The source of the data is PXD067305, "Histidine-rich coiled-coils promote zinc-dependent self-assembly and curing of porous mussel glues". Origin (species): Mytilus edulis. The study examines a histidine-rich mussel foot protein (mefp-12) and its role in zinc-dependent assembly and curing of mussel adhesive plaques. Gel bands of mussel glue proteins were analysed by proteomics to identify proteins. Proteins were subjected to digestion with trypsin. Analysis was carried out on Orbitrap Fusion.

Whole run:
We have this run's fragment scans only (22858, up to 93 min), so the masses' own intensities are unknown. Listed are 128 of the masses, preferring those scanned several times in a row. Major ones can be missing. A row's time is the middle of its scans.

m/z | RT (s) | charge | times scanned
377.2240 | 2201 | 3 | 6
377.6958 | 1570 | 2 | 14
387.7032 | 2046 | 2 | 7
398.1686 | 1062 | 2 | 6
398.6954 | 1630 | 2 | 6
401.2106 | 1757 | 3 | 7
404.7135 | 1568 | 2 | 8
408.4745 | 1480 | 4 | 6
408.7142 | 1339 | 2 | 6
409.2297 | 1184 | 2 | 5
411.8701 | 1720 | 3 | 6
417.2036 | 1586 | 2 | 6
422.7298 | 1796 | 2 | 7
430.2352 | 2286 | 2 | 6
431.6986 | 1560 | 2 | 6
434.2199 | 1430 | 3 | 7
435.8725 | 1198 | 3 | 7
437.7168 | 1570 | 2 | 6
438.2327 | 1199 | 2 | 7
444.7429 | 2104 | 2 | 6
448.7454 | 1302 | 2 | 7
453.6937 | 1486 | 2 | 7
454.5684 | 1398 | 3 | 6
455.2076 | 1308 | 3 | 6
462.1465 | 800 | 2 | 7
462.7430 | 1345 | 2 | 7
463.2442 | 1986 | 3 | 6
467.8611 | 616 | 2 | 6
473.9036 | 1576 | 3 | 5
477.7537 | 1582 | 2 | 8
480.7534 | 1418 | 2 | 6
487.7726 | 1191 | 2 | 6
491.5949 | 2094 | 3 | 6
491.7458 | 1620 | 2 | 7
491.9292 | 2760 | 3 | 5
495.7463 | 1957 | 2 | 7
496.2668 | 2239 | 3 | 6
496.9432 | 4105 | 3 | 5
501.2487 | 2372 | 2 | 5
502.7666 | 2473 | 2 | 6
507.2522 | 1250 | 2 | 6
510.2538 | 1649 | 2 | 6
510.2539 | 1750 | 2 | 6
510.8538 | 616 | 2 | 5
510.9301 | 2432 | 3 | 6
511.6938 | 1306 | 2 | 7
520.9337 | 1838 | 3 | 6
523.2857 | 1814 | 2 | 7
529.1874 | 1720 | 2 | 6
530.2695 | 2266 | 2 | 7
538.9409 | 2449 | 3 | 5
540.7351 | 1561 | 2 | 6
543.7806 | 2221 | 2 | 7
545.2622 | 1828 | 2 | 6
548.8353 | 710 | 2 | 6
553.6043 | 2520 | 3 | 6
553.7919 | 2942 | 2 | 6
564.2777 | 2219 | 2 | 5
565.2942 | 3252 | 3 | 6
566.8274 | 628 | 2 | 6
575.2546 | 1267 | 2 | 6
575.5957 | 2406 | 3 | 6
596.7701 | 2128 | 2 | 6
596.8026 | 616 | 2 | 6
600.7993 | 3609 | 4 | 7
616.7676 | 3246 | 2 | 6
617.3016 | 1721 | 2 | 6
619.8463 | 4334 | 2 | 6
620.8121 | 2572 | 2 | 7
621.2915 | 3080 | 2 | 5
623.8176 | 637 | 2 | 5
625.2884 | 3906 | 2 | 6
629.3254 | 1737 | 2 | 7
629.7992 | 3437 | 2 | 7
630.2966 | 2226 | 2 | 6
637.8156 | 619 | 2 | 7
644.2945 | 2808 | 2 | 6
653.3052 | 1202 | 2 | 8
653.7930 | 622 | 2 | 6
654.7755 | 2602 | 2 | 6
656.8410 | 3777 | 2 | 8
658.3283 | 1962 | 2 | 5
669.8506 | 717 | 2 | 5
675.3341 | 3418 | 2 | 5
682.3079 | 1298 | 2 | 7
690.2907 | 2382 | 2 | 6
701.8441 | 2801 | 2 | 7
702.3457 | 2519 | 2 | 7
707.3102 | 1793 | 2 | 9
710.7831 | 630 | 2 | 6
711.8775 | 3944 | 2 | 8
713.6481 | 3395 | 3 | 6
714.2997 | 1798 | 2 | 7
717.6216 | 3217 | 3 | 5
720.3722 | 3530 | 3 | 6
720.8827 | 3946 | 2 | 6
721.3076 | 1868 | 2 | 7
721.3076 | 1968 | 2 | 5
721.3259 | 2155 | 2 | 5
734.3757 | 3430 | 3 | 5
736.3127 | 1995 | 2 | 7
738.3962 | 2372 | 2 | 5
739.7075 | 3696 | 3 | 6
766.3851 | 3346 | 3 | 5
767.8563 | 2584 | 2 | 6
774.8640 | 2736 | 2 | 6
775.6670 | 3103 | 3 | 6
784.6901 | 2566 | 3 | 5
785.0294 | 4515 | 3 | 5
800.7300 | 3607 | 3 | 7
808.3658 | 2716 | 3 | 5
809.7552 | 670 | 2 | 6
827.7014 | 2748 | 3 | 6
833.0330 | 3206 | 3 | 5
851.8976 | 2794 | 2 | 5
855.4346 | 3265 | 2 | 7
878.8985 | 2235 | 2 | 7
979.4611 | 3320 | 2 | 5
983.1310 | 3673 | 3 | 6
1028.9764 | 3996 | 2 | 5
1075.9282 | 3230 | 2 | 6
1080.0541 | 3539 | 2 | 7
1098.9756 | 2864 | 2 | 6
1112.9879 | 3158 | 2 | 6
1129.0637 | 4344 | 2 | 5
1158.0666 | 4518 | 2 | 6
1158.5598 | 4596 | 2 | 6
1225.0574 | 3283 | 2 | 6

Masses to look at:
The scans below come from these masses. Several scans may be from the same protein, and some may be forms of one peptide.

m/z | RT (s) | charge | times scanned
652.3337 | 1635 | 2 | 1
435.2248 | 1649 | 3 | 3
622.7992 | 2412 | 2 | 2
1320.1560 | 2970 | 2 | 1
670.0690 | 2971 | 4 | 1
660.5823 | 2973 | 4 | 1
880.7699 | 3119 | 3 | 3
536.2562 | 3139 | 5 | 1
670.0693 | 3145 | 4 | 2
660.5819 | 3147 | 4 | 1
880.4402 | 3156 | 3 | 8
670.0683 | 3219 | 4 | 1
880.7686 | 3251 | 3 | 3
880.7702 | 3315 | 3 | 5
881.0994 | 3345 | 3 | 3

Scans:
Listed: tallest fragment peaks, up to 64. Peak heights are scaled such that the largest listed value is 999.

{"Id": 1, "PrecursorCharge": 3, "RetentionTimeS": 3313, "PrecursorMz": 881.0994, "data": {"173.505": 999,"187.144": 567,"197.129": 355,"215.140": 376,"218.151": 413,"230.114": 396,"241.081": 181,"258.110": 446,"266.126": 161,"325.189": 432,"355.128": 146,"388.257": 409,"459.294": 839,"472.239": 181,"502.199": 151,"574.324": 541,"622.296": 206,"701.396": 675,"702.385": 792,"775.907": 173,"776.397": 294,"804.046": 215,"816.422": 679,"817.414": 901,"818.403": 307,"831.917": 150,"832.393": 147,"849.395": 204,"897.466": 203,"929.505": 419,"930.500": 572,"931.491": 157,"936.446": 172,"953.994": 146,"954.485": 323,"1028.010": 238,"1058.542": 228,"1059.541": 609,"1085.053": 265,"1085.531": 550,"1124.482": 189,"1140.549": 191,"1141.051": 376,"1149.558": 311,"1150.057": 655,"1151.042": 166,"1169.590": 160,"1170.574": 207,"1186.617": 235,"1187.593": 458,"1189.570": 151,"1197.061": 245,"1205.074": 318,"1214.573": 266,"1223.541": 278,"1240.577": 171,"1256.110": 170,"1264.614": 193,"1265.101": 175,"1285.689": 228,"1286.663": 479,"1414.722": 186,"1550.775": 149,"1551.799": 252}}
Proposed sequence: LTQEN(+0.98)FDLQHQVQELDGAN(+0.98)AGLAK [80%]; alternatively LTQENFDLQHQVQELDGAN(+0.98)AGLAK at M+1 [15%]
The extra dalton could be deamidation or an isotope peak.
Ion assignments (top candidate):
m/z 218.151: y2
m/z 388.257: y4
m/z 459.294: y5
m/z 574.324: y6
m/z 702.385: y8
m/z 817.414: y9
m/z 930.500: y10
m/z 1059.541: y11
m/z 1187.593: y12
m/z 1286.663: y13
m/z 1414.722: y14
m/z 1551.799: y15
m/z 776.397: y15^2
m/z 954.485: y18^2
m/z 1028.010: y19^2
m/z 1085.531: y20^2
m/z 1150.057: y21^2
m/z 1264.614: y23^2
m/z 215.140: b2
m/z 472.239: b4
m/z 1169.590: y12-H2O
m/z 1170.574: y12-NH3
m/z 831.917: y16-NH3^2
m/z 1141.051: y21-H2O^2
m/z 1205.074: y22-H2O^2
m/z 1256.110: y23-NH3^2
m/z 197.129: b2-H2O
m/z 325.189: b3-H2O
m/z 187.144: a2
m/z 230.114: internal-TQ
m/z 258.110: internal-QE
m/z 266.126: internal-QH

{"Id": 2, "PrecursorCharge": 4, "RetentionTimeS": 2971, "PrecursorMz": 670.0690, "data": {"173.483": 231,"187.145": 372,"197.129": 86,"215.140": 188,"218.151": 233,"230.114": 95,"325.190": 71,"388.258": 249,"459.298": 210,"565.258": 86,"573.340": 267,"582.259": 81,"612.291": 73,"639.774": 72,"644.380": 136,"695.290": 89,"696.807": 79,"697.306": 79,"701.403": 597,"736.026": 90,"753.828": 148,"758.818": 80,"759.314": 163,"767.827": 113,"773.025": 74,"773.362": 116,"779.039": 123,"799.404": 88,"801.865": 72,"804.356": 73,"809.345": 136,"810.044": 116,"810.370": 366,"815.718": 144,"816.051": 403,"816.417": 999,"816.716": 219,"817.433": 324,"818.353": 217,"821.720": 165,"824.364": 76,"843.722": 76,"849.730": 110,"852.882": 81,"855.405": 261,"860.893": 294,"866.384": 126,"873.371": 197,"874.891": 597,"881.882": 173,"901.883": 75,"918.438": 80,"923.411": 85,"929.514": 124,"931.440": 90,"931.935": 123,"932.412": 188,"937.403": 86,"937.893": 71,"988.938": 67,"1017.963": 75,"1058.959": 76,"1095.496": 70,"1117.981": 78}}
Proposed sequence: LTQENFDLQHQVQELDGANAGLAK + a calcium ion in place of two protons (+37.947 Da) (site open) [90%]
Ion assignments:
m/z 218.151: y2
m/z 388.258: y4
m/z 459.298: y5
m/z 573.340: y6
m/z 644.380: y7
m/z 701.403: y8
m/z 816.417: y9
m/z 929.514: y10
m/z 779.039: y21^3
m/z 821.720: y22^3
m/z 855.405: y23^3
m/z 215.140: b2
m/z 696.807: b11^2
m/z 810.370: b13^2
m/z 874.891: b14^2
m/z 931.440: b15^2
m/z 988.938: b16^2
m/z 799.404: y9-NH3
m/z 197.129: b2-H2O
m/z 325.190: b3-H2O
m/z 801.865: b13-NH3^2
m/z 866.384: b14-NH3^2
m/z 187.145: a2
m/z 230.114: internal-TQ
m/z 697.306: b11^2 M+1
m/z 931.935: b15^2 M+1

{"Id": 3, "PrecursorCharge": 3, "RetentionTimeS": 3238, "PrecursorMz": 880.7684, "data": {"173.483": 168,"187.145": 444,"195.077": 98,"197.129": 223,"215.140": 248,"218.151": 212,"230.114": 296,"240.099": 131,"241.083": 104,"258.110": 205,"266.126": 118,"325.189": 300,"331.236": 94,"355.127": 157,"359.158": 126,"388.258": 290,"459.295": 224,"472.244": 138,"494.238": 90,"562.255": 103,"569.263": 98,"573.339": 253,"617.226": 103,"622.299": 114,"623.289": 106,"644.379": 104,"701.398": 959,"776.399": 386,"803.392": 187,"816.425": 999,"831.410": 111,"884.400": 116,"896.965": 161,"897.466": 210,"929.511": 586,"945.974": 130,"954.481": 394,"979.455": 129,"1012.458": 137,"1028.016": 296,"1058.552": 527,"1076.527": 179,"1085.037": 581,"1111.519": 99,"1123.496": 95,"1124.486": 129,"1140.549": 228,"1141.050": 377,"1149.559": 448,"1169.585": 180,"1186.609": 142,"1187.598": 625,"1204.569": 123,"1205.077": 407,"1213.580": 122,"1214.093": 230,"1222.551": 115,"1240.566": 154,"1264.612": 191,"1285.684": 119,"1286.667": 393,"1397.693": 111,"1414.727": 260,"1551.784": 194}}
Compared with scan 2, this peptide measures about 36.96 Da lighter. The peaks in common include scan 2's y2, y4, y5, y6, y7, y8, y9 and y10.
Proposed sequence: LTQENFDLQHQVQ(+0.98)ELDGANAGLAK [85%]; alternatively LTQENFDLQHQ(+0.98)VQELDGANAGLAK [15%]
Positional isomers that this scan does not fully resolve.
Ion assignments (top candidate):
m/z 218.151: y2
m/z 331.236: y3
m/z 388.258: y4
m/z 459.295: y5
m/z 573.339: y6
m/z 644.379: y7
m/z 701.398: y8
m/z 816.425: y9
m/z 929.511: y10
m/z 1058.552: y11
m/z 1187.598: y12
m/z 1286.667: y13
m/z 1414.727: y14
m/z 1551.784: y15
m/z 776.399: y15^2
m/z 896.965: y17^2
m/z 954.481: y18^2
m/z 1028.016: y19^2
m/z 1085.037: y20^2
m/z 1149.559: y21^2
m/z 1213.580: y22^2
m/z 215.140: b2
m/z 472.244: b4
m/z 1169.585: y12-H2O
m/z 1397.693: y14-NH3
m/z 945.974: y18-NH3^2
m/z 1076.527: y20-NH3^2
m/z 1140.549: y21-H2O^2
m/z 1141.050: y21-NH3^2
m/z 1205.077: y22-NH3^2
m/z 197.129: b2-H2O
m/z 325.189: b3-H2O
m/z 569.263: b5-NH3
m/z 187.145: a2
m/z 230.114: internal-TQ
m/z 240.099: internal-QE-H2O
m/z 258.110: internal-QE
m/z 266.126: internal-QH
m/z 359.158: internal-TQE
m/z 494.238: internal-DLQH
m/z 897.466: y17^2 M+1

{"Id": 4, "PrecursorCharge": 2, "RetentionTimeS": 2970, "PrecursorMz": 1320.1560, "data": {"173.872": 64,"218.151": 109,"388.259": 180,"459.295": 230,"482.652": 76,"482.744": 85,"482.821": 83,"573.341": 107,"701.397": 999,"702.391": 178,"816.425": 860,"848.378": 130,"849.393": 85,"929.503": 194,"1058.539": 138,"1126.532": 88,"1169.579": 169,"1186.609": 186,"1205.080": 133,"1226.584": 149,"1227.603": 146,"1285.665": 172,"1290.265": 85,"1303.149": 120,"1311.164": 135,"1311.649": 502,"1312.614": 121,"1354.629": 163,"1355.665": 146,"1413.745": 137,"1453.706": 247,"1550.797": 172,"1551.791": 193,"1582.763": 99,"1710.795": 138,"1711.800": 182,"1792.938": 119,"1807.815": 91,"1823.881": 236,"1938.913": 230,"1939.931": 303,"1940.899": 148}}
Against scan 3, the neutral mass is about 0.99 Da lighter. Shared peaks include that scan's y2, y4, y5, y6, y8, y9, y10 and y11. Moved by the same mass: that scan's y12 to 1186.609, y13 to 1285.665, y14 to 1413.745, y15 to 1550.797.
Proposed sequence: LTQENFDLQHQVQELDGANAGLAK [99%]
Ion assignments:
m/z 218.151: y2
m/z 388.259: y4
m/z 459.295: y5
m/z 573.341: y6
m/z 701.397: y8
m/z 816.425: y9
m/z 929.503: y10
m/z 1058.539: y11
m/z 1186.609: y12
m/z 1285.665: y13
m/z 1413.745: y14
m/z 1550.797: y15
m/z 848.378: b7
m/z 1226.584: b10
m/z 1354.629: b11
m/z 1453.706: b12
m/z 1710.795: b14
m/z 1823.881: b15
m/z 1938.913: b16
m/z 1126.532: b20^2
m/z 1169.579: y12-NH3
m/z 1311.164: precursor-H2O^2
m/z 1311.649: precursor-NH3^2
m/z 1551.791: y15 M+1
m/z 1711.800: b14 M+1
m/z 1939.931: b16 M+1

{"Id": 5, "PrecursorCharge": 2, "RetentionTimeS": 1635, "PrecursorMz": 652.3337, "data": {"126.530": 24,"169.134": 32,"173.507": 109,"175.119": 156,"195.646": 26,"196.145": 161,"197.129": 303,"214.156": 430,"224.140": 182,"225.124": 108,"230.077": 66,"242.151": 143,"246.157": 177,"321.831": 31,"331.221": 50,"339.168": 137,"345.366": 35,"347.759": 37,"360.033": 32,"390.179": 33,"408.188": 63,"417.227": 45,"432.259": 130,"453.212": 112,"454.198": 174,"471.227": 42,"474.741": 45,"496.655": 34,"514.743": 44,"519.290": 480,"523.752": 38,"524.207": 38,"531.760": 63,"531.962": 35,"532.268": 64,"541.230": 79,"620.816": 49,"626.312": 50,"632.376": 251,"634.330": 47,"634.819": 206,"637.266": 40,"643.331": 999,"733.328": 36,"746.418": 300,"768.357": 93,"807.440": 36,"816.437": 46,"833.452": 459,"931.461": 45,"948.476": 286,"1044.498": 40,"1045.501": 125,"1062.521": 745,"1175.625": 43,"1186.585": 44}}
Proposed sequence: QLNDSNLSK(+58.01)AR [75%]; alternatively anything else [25%]
Ion assignments:
m/z 175.119: y1
m/z 246.157: y2
m/z 432.259: y3
m/z 519.290: y4
m/z 632.376: y5
m/z 746.418: y6
m/z 833.452: y7
m/z 417.227: y7^2
m/z 948.476: y8
m/z 474.741: y8^2
m/z 1062.521: y9
m/z 531.760: y9^2
m/z 242.151: b2
m/z 471.227: b4
m/z 931.461: y8-NH3
m/z 1044.498: y9-H2O
m/z 1045.501: y9-NH3
m/z 224.140: b2-H2O
m/z 225.124: b2-NH3
m/z 339.168: b3-NH3
m/z 453.212: b4-H2O
m/z 454.198: b4-NH3
m/z 541.230: b5-NH3
m/z 768.357: b7-NH3
m/z 214.156: a2
m/z 643.331: precursor-H2O^2
m/z 230.077: internal-ND

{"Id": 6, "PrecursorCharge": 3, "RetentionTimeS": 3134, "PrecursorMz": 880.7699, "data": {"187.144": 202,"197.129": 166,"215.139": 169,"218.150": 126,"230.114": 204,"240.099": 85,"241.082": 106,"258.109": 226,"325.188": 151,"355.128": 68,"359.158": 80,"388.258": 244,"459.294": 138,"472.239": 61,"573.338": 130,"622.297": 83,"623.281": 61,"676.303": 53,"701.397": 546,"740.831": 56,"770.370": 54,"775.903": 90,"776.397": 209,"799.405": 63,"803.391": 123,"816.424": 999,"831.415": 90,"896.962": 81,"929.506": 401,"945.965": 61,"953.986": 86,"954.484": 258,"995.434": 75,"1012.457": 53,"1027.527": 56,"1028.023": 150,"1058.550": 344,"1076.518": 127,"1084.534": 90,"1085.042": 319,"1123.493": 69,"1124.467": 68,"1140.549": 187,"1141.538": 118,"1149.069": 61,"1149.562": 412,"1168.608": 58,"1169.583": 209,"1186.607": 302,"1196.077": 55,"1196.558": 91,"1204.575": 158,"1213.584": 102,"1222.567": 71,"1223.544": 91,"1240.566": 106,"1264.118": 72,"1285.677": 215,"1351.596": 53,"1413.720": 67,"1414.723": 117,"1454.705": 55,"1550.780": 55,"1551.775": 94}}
The same precursor as scan 3, but 2 min earlier. A modification may sit on another residue here, which would move the fragments between the two sites. Recurring here: scan 3's y15, y15^2, y17^2, y18^2, y19^2, y20^2, y21^2 and y22^2.
Proposed sequence: LTQENFDLQHQ(+0.98)VQELDGANAGLAK [80%]; alternatively LTQENFDLQ(+0.98)HQVQELDGANAGLAK [10%]
Positional isomers that this scan does not fully resolve.
Ion assignments (top candidate):
m/z 218.150: y2
m/z 388.258: y4
m/z 459.294: y5
m/z 573.338: y6
m/z 701.397: y8
m/z 816.424: y9
m/z 929.506: y10
m/z 1058.550: y11
m/z 1186.607: y12
m/z 1285.677: y13
m/z 1414.723: y14
m/z 1551.775: y15
m/z 776.397: y15^2
m/z 896.962: y17^2
m/z 954.484: y18^2
m/z 1028.023: y19^2
m/z 1085.042: y20^2
m/z 1149.562: y21^2
m/z 1213.584: y22^2
m/z 1264.118: y23^2
m/z 215.139: b2
m/z 472.239: b4
m/z 1454.705: b12
m/z 799.405: y9-NH3
m/z 1168.608: y12-H2O
m/z 1169.583: y12-NH3
m/z 831.415: y16-H2O^2
m/z 945.965: y18-NH3^2
m/z 1076.518: y20-NH3^2
m/z 1140.549: y21-H2O^2
m/z 1204.575: y22-H2O^2
m/z 197.129: b2-H2O
m/z 325.188: b3-H2O
m/z 187.144: a2
m/z 230.114: internal-TQ
m/z 240.099: internal-QE-H2O
m/z 258.109: internal-QE
m/z 359.158: internal-TQE

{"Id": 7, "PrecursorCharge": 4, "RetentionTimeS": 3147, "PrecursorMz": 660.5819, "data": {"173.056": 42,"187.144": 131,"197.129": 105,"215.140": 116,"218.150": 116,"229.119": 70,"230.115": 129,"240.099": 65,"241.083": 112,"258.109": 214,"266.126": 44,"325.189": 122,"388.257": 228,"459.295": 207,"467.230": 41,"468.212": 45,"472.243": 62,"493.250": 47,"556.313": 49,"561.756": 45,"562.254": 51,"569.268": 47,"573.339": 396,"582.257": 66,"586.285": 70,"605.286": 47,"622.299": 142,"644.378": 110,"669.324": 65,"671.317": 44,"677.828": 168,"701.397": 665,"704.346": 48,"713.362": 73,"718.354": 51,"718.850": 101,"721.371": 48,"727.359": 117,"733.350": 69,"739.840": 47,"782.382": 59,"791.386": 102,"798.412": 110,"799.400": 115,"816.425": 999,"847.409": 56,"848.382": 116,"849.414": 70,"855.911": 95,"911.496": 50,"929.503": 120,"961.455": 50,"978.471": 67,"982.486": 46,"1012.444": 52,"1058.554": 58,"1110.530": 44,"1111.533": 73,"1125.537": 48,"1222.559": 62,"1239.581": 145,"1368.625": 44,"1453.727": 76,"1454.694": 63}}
Same neutral mass as scan 4, in a different charge state, but 3 min later. Shared peaks include that scan's y2, y4, y5, y6, y8, y9, y10 and y11.
Proposed sequence: LTQENFDLQHQVQELDGANAGLAK [99%]
Ion assignments:
m/z 218.150: y2
m/z 388.257: y4
m/z 459.295: y5
m/z 573.339: y6
m/z 644.378: y7
m/z 701.397: y8
m/z 816.425: y9
m/z 929.503: y10
m/z 1058.554: y11
m/z 215.140: b2
m/z 472.243: b4
m/z 586.285: b5
m/z 733.350: b6
m/z 848.382: b7
m/z 677.828: b11^2
m/z 1453.727: b12
m/z 727.359: b12^2
m/z 791.386: b13^2
m/z 855.911: b14^2
m/z 556.313: y6-NH3
m/z 798.412: y9-H2O
m/z 799.400: y9-NH3
m/z 911.496: y10-H2O
m/z 197.129: b2-H2O
m/z 325.189: b3-H2O
m/z 605.286: b10-NH3^2
m/z 718.354: b12-H2O^2
m/z 718.850: b12-NH3^2
m/z 782.382: b13-H2O^2
m/z 187.144: a2
m/z 173.056: internal-DG
m/z 229.119: internal-DL
m/z 230.115: internal-TQ
m/z 240.099: internal-QE-H2O
m/z 258.109: internal-QE
m/z 266.126: internal-QH
m/z 493.250: internal-QHQV

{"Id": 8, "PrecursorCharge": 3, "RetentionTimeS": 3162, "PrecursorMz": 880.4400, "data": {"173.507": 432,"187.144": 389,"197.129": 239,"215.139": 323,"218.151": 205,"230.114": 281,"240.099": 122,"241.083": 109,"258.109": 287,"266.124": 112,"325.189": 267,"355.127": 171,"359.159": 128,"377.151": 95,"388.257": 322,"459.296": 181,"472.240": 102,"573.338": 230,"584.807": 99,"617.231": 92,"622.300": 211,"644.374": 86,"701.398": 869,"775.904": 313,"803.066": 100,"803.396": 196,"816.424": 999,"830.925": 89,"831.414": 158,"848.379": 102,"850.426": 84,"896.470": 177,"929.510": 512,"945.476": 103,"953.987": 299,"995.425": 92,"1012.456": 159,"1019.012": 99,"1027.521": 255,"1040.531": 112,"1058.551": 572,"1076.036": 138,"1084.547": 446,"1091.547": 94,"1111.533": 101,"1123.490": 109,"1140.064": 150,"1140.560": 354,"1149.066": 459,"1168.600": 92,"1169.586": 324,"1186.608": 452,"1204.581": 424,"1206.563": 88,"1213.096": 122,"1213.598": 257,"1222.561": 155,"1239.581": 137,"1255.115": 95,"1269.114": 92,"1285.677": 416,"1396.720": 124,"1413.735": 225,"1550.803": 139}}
Same neutral mass as scan 7, in a different charge state and at about the same time. The peaks in common include scan 7's y4, y5, y6, y7, y8, y9, y10 and y11.
Proposed sequence: LTQENFDLQHQVQELDGANAGLAK [99%]
Ion assignments:
m/z 218.151: y2
m/z 388.257: y4
m/z 459.296: y5
m/z 573.338: y6
m/z 644.374: y7
m/z 701.398: y8
m/z 816.424: y9
m/z 929.510: y10
m/z 1058.551: y11
m/z 1186.608: y12
m/z 1285.677: y13
m/z 1413.735: y14
m/z 1550.803: y15
m/z 775.904: y15^2
m/z 896.470: y17^2
m/z 953.987: y18^2
m/z 1027.521: y19^2
m/z 1084.547: y20^2
m/z 1149.066: y21^2
m/z 1213.096: y22^2
m/z 215.139: b2
m/z 472.240: b4
m/z 848.379: b7
m/z 1040.531: y11-H2O
m/z 1168.600: y12-H2O
m/z 1169.586: y12-NH3
m/z 584.807: y12-H2O^2
m/z 1396.720: y14-NH3
m/z 830.925: y16-H2O^2
m/z 831.414: y16-NH3^2
m/z 945.476: y18-NH3^2
m/z 1019.012: y19-NH3^2
m/z 1076.036: y20-NH3^2
m/z 1140.064: y21-H2O^2
m/z 1140.560: y21-NH3^2
m/z 1204.581: y22-NH3^2
m/z 1255.115: y23-NH3^2
m/z 197.129: b2-H2O
m/z 325.189: b3-H2O
m/z 187.144: a2
m/z 230.114: internal-TQ
m/z 240.099: internal-QE-H2O
m/z 258.109: internal-QE
m/z 266.124: internal-QH
m/z 359.159: internal-TQE
m/z 1213.598: y22^2 M+1

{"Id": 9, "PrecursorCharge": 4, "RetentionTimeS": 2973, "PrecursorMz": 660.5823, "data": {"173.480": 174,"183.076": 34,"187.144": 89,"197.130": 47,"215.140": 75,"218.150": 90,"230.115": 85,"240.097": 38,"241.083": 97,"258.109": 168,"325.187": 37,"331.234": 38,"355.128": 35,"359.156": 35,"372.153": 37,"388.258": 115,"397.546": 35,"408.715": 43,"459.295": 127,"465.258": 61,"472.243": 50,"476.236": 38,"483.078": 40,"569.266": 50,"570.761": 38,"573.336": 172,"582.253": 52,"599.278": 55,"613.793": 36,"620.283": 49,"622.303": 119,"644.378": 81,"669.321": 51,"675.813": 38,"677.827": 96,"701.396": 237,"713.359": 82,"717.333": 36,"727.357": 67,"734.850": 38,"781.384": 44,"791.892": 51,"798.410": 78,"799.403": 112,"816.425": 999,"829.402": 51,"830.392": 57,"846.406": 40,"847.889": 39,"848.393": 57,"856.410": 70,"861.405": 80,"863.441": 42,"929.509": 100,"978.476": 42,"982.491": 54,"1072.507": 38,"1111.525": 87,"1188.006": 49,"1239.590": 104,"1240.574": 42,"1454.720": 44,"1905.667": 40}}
The same precursor as scan 7, but 3 min earlier. Shared peaks include scan 7's y2, y4, y5, y6, y7, y8, y9 and y10.
Proposed sequence: LTQENFDLQHQVQELDGANAGLAK [99%]
Ion assignments:
m/z 218.150: y2
m/z 331.234: y3
m/z 388.258: y4
m/z 459.295: y5
m/z 573.336: y6
m/z 644.378: y7
m/z 701.396: y8
m/z 816.425: y9
m/z 408.715: y9^2
m/z 929.509: y10
m/z 465.258: y10^2
m/z 215.140: b2
m/z 472.243: b4
m/z 848.393: b7
m/z 613.793: b10^2
m/z 677.827: b11^2
m/z 727.357: b12^2
m/z 798.410: y9-H2O
m/z 799.403: y9-NH3
m/z 197.130: b2-H2O
m/z 325.187: b3-H2O
m/z 569.266: b5-NH3
m/z 1072.507: b9-NH3
m/z 669.321: b11-NH3^2
m/z 187.144: a2
m/z 230.115: internal-TQ
m/z 240.097: internal-QE-H2O
m/z 258.109: internal-QE
m/z 359.156: internal-TQE
m/z 372.153: internal-QEN

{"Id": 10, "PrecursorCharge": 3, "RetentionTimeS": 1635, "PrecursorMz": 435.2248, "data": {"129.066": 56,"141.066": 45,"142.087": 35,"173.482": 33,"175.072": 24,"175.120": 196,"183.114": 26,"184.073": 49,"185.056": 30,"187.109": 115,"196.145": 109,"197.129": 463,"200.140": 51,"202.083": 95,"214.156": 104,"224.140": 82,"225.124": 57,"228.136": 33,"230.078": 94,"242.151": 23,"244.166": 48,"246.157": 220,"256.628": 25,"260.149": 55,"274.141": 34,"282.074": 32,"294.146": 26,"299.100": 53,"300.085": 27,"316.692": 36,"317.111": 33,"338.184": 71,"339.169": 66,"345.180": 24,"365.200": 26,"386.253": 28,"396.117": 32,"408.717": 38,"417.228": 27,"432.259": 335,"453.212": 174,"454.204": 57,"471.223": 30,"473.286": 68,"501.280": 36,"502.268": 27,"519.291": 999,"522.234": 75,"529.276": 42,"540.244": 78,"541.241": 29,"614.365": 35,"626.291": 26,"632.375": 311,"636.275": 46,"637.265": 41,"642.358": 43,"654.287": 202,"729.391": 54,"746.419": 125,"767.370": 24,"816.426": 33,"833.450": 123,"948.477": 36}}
Proposed sequence: QLNDSNLSK(+58.01)AR [75%]; alternatively anything else [25%]
Ion assignments:
m/z 175.120: y1
m/z 246.157: y2
m/z 432.259: y3
m/z 519.291: y4
m/z 260.149: y4^2
m/z 632.375: y5
m/z 316.692: y5^2
m/z 746.419: y6
m/z 833.450: y7
m/z 417.228: y7^2
m/z 948.477: y8
m/z 242.151: b2
m/z 471.223: b4
m/z 501.280: y4-H2O
m/z 502.268: y4-NH3
m/z 614.365: y5-H2O
m/z 729.391: y6-NH3
m/z 365.200: y6-NH3^2
m/z 816.426: y7-NH3
m/z 408.717: y7-NH3^2
m/z 224.140: b2-H2O
m/z 225.124: b2-NH3
m/z 338.184: b3-H2O
m/z 339.169: b3-NH3
m/z 453.212: b4-H2O
m/z 540.244: b5-H2O
m/z 654.287: b6-H2O
m/z 767.370: b7-H2O
m/z 214.156: a2
m/z 184.073: internal-SN-H2O
m/z 200.140: internal-LN-CO
m/z 202.083: internal-SN
m/z 228.136: internal-LN
m/z 230.078: internal-ND
m/z 274.141: internal-SK(+58.01)
m/z 299.100: internal-NDS-H2O
m/z 317.111: internal-NDS
m/z 345.180: internal-SK(+58.01)A

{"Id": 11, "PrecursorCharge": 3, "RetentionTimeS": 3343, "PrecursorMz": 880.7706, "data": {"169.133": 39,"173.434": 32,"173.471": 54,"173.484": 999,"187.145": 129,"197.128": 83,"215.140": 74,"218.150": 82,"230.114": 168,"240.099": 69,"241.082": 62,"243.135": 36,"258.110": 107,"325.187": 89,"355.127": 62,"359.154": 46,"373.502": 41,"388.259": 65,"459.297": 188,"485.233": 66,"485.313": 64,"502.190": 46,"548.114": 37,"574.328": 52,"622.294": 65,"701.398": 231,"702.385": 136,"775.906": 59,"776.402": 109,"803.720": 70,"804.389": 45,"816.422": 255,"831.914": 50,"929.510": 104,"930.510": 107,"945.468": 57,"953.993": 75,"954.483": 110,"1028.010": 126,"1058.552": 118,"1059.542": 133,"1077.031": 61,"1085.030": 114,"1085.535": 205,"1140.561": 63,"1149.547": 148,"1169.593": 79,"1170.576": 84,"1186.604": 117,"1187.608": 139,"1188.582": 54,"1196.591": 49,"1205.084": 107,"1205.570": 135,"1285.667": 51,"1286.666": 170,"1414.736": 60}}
The same precursor as scan 3, but 2 min later. The peaks in common include that scan's y12, y13, y14, y15^2, y18^2, y19^2, y20^2 and y21^2.
Proposed sequence: LTQENFDLQHQVQ(+0.98)ELDGANAGLAK [85%]; alternatively anything else [15%]
Ion assignments:
m/z 218.150: y2
m/z 388.259: y4
m/z 459.297: y5
m/z 701.398: y8
m/z 816.422: y9
m/z 929.510: y10
m/z 1058.552: y11
m/z 1187.608: y12
m/z 1286.666: y13
m/z 1414.736: y14
m/z 776.402: y15^2
m/z 954.483: y18^2
m/z 1028.010: y19^2
m/z 1085.030: y20^2
m/z 1149.547: y21^2
m/z 215.140: b2
m/z 1169.593: y12-H2O
m/z 1170.576: y12-NH3
m/z 831.914: y16-NH3^2
m/z 945.468: y18-H2O^2
m/z 1140.561: y21-H2O^2
m/z 1205.084: y22-NH3^2
m/z 197.128: b2-H2O
m/z 325.187: b3-H2O
m/z 187.145: a2
m/z 230.114: internal-TQ
m/z 240.099: internal-QE-H2O
m/z 243.135: internal-EL
m/z 258.110: internal-QE
m/z 930.510: y10 M+1
m/z 1085.535: y20^2 M+1

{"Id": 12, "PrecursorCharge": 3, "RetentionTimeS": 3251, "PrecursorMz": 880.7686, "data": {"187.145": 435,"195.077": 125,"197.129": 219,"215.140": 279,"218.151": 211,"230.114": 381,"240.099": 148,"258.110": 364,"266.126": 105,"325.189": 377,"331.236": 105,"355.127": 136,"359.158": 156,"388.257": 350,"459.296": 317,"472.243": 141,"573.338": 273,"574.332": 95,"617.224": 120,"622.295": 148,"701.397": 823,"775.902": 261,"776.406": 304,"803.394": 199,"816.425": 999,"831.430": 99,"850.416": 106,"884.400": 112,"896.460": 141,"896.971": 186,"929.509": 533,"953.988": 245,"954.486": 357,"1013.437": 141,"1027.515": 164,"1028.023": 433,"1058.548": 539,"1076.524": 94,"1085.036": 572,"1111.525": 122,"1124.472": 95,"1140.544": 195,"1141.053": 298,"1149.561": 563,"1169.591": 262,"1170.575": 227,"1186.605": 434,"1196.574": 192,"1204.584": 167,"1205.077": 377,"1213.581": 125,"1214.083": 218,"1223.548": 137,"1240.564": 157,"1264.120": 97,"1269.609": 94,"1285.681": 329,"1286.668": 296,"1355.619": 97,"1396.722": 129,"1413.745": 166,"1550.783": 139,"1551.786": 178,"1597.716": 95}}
Same precursor as scan 3 and at about the same time. A modification may sit on another residue here, which would move the fragments between the two sites. Shared peaks include that scan's y10, y11, y17^2, y18^2, y19^2, y20^2, y21^2 and y22^2.
Proposed sequence: LTQENFDLQ(+0.98)HQVQELDGANAGLAK [55%]; alternatively LTQEN(+0.98)FDLQHQVQELDGANAGLAK [30%]; alternatively LTQENFDLQHQ(+0.98)VQELDGANAGLAK [10%]
Positional isomers that this scan does not fully resolve.
Ion assignments (top candidate):
m/z 218.151: y2
m/z 331.236: y3
m/z 388.257: y4
m/z 459.296: y5
m/z 573.338: y6
m/z 701.397: y8
m/z 816.425: y9
m/z 929.509: y10
m/z 1058.548: y11
m/z 1186.605: y12
m/z 1285.681: y13
m/z 1413.745: y14
m/z 1550.783: y15
m/z 775.902: y15^2
m/z 896.971: y17^2
m/z 954.486: y18^2
m/z 1028.023: y19^2
m/z 1085.036: y20^2
m/z 1149.561: y21^2
m/z 1213.581: y22^2
m/z 1264.120: y23^2
m/z 215.140: b2
m/z 472.243: b4
m/z 1355.619: b11
m/z 1169.591: y12-NH3
m/z 1396.722: y14-NH3
m/z 1076.524: y20-NH3^2
m/z 1140.544: y21-H2O^2
m/z 1141.053: y21-NH3^2
m/z 1204.584: y22-H2O^2
m/z 1205.077: y22-NH3^2
m/z 197.129: b2-H2O
m/z 325.189: b3-H2O
m/z 187.145: a2
m/z 230.114: internal-TQ
m/z 240.099: internal-QE-H2O
m/z 258.110: internal-QE
m/z 266.126: internal-HQ
m/z 359.158: internal-TQE
m/z 776.406: y15^2 M+1
m/z 1214.083: y22^2 M+1
m/z 1551.786: y15 M+1

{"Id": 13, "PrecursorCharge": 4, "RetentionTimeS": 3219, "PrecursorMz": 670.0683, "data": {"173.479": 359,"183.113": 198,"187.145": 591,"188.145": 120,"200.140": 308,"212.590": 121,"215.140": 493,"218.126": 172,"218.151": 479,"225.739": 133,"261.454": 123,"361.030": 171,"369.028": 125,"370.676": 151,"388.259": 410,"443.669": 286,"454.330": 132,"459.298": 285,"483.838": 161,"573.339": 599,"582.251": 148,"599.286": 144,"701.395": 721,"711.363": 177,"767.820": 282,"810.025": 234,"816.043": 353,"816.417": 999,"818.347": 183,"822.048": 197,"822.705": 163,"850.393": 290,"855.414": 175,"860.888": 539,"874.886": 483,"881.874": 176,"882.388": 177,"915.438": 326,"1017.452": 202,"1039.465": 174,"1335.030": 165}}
Proposed sequence: LTQENFDLQHQVQELDGANAGLAK + a calcium ion in place of two protons (+37.947 Da) (site open) [40%]; alternatively anything else [60%]
Ion assignments:
m/z 218.151: y2
m/z 388.259: y4
m/z 459.298: y5
m/z 573.339: y6
m/z 701.395: y8
m/z 816.417: y9
m/z 915.438: y17^2
m/z 215.140: b2
m/z 874.886: b14^2
m/z 1017.452: b17^2
m/z 200.140: y2-H2O
m/z 850.393: y16-NH3^2
m/z 187.145: a2

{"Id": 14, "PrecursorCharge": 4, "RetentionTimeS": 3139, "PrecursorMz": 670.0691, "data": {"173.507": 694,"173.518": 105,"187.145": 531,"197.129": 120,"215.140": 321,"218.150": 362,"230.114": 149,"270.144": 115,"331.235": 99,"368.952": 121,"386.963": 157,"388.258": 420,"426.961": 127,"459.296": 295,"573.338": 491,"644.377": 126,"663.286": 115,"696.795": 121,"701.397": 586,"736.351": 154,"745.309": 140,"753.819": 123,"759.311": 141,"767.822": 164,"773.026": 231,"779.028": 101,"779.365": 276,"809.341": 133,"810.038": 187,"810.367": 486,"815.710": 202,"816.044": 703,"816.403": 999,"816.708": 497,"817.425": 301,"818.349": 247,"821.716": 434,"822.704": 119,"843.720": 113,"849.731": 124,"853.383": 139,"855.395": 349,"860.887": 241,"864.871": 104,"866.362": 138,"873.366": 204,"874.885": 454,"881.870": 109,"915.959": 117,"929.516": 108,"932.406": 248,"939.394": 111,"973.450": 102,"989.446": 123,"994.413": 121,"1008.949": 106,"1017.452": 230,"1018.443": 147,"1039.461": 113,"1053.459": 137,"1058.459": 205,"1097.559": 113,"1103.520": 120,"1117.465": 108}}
Same precursor as scan 2, but 3 min later. A modification may sit on another residue here, which would move the fragments between the two sites. Shared peaks include scan 2's y5, y6, y7, y8, y10, y21^3, y22^3 and y23^3.
Proposed sequence: LTQENFDLQHQVQELDGANAGLAK and a calcium ion in place of two protons (+37.947 Da), position not fixed by the fragments [90%]
Ion assignments:
m/z 218.150: y2
m/z 331.235: y3
m/z 388.258: y4
m/z 459.296: y5
m/z 573.338: y6
m/z 644.377: y7
m/z 701.397: y8
m/z 929.516: y10
m/z 1103.520: y20^2
m/z 779.028: y21^3
m/z 821.716: y22^3
m/z 855.395: y23^3
m/z 215.140: b2
m/z 696.795: b11^2
m/z 810.367: b13^2
m/z 874.885: b14^2
m/z 1017.452: b17^2
m/z 197.129: b2-H2O
m/z 1008.949: b17-NH3^2
m/z 187.145: a2
m/z 230.114: internal-TQ
m/z 779.365: y21^3 M+1

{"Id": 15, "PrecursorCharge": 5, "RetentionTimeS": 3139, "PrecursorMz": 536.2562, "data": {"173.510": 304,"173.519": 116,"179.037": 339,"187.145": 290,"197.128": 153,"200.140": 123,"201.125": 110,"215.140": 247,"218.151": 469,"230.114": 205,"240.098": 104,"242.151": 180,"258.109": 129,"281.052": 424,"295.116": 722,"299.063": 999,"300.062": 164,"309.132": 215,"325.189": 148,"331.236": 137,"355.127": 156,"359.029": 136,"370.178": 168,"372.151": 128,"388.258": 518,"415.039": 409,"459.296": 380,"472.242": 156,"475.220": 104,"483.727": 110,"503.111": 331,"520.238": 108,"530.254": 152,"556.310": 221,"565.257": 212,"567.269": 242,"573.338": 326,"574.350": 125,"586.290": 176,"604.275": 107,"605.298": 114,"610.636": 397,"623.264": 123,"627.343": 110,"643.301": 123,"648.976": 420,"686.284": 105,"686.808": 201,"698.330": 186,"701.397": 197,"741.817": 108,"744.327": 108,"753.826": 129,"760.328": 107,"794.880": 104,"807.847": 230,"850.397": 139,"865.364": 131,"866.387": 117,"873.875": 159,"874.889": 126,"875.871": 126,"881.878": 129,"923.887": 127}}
Same neutral mass as scan 2, in a different charge state, but 3 min later. A modification may sit on another residue here, which would move the fragments between the two sites. The peaks in common include that scan's b2, y2, y4, y5, y6 and y8.
Proposed sequence: LTQENFDLQHQVQELDGANAGLAK with a calcium ion in place of two protons (+37.947 Da) (unlocalised) [90%]
Ion assignments:
m/z 218.151: y2
m/z 331.236: y3
m/z 388.258: y4
m/z 459.296: y5
m/z 573.338: y6
m/z 701.397: y8
m/z 794.880: y15^2
m/z 530.254: y15^3
m/z 610.636: y17^3
m/z 648.976: y18^3
m/z 215.140: b2
m/z 472.242: b4
m/z 586.290: b5
m/z 200.140: y2-H2O
m/z 201.125: y2-NH3
m/z 556.310: y6-NH3
m/z 627.343: y7-NH3
m/z 604.275: y12-NH3^2
m/z 850.397: y16-NH3^2
m/z 197.128: b2-H2O
m/z 325.189: b3-H2O
m/z 187.145: a2
m/z 242.151: internal-AGL
m/z 372.151: internal-QEN

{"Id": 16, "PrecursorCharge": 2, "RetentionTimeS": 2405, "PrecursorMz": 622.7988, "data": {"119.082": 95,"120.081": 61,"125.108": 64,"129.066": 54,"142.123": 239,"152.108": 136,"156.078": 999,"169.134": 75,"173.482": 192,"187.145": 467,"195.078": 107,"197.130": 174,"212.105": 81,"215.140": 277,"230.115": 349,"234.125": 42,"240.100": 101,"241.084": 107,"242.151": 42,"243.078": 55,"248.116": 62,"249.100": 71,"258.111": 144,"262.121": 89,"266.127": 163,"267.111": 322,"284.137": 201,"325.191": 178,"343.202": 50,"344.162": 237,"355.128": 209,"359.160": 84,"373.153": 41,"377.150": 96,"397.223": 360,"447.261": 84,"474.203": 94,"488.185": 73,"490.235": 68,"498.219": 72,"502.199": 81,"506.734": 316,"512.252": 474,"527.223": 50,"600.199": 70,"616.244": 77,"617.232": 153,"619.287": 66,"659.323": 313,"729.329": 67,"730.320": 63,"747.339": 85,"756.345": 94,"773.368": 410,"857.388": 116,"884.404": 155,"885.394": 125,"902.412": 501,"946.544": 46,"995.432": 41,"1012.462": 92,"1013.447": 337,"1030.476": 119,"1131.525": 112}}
Proposed sequence: LTQENFDLQH [99%]
Ion assignments:
m/z 156.078: y1
m/z 284.137: y2
m/z 397.223: y3
m/z 512.252: y4
m/z 659.323: y5
m/z 773.368: y6
m/z 902.412: y7
m/z 1030.476: y8
m/z 1131.525: y9
m/z 215.140: b2
m/z 343.202: b3
m/z 266.127: y2-H2O
m/z 267.111: y2-NH3
m/z 756.345: y6-NH3
m/z 884.404: y7-H2O
m/z 885.394: y7-NH3
m/z 1012.462: y8-H2O
m/z 1013.447: y8-NH3
m/z 506.734: y8-H2O^2
m/z 197.130: b2-H2O
m/z 325.191: b3-H2O
m/z 187.145: a2
m/z 212.105: internal-TQ-H2O
m/z 230.115: internal-TQ
m/z 234.125: internal-NF-CO
m/z 240.100: internal-QE-H2O
m/z 242.151: internal-LQ
m/z 258.111: internal-QE
m/z 262.121: internal-NF
m/z 359.160: internal-TQE
m/z 377.150: internal-NFD
m/z 490.235: internal-NFDL
m/z 120.081: Imm-F

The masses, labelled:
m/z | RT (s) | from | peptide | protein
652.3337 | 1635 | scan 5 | QLNDSNLSK(+58.01)AR (uncertain) | Paramyosin (A0A8S3RM96), if the peptide is right
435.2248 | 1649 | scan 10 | QLNDSNLSK(+58.01)AR (uncertain) | Paramyosin (A0A8S3RM96), if the peptide is right
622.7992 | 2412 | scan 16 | LTQENFDLQH | Paramyosin (A0A8S3RM96)
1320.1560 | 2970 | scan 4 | LTQENFDLQHQVQELDGANAGLAK | Paramyosin (A0A8S3RM96)
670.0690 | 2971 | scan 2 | LTQENFDLQHQVQELDGANAGLAK and a calcium ion in place of two protons (+37.947 Da), position not fixed by the fragments | Paramyosin (A0A8S3RM96)
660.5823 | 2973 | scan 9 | LTQENFDLQHQVQELDGANAGLAK | Paramyosin (A0A8S3RM96)
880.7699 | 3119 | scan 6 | LTQENFDLQHQ(+0.98)VQELDGANAGLAK (site uncertain) | Paramyosin (A0A8S3RM96)
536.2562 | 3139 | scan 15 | LTQENFDLQHQVQELDGANAGLAK + a calcium ion in place of two protons (+37.947 Da) (site open) | Paramyosin (A0A8S3RM96)
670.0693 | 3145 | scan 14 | LTQENFDLQHQVQELDGANAGLAK + a calcium ion in place of two protons (+37.947 Da) (site open) | Paramyosin (A0A8S3RM96)
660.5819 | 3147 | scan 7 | LTQENFDLQHQVQELDGANAGLAK | Paramyosin (A0A8S3RM96)
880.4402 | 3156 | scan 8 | LTQENFDLQHQVQELDGANAGLAK | Paramyosin (A0A8S3RM96)
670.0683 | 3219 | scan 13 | LTQENFDLQHQVQELDGANAGLAK and a calcium ion in place of two protons (+37.947 Da), position not fixed by the fragments (only a guess) | Paramyosin (A0A8S3RM96), if the peptide is right
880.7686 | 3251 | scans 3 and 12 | LTQENFDLQHQVQ(+0.98)ELDGANAGLAK (site uncertain) | Paramyosin (A0A8S3RM96)
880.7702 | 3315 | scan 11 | LTQENFDLQHQVQ(+0.98)ELDGANAGLAK | Paramyosin (A0A8S3RM96)
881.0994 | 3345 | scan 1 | LTQEN(+0.98)FDLQHQVQELDGAN(+0.98)AGLAK (uncertain) | Paramyosin (A0A8S3RM96)

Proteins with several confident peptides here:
- Scans 1, 2, 3, 4, 6, 7, 8, 9, 11, 12, 14, 15 and 16: 2 peptides of Paramyosin (MEDL_24660, A0A8S3RM96). These scans cover residues 206-229 of its 869 residues. Scans 5, 10 and 13 may belong here too.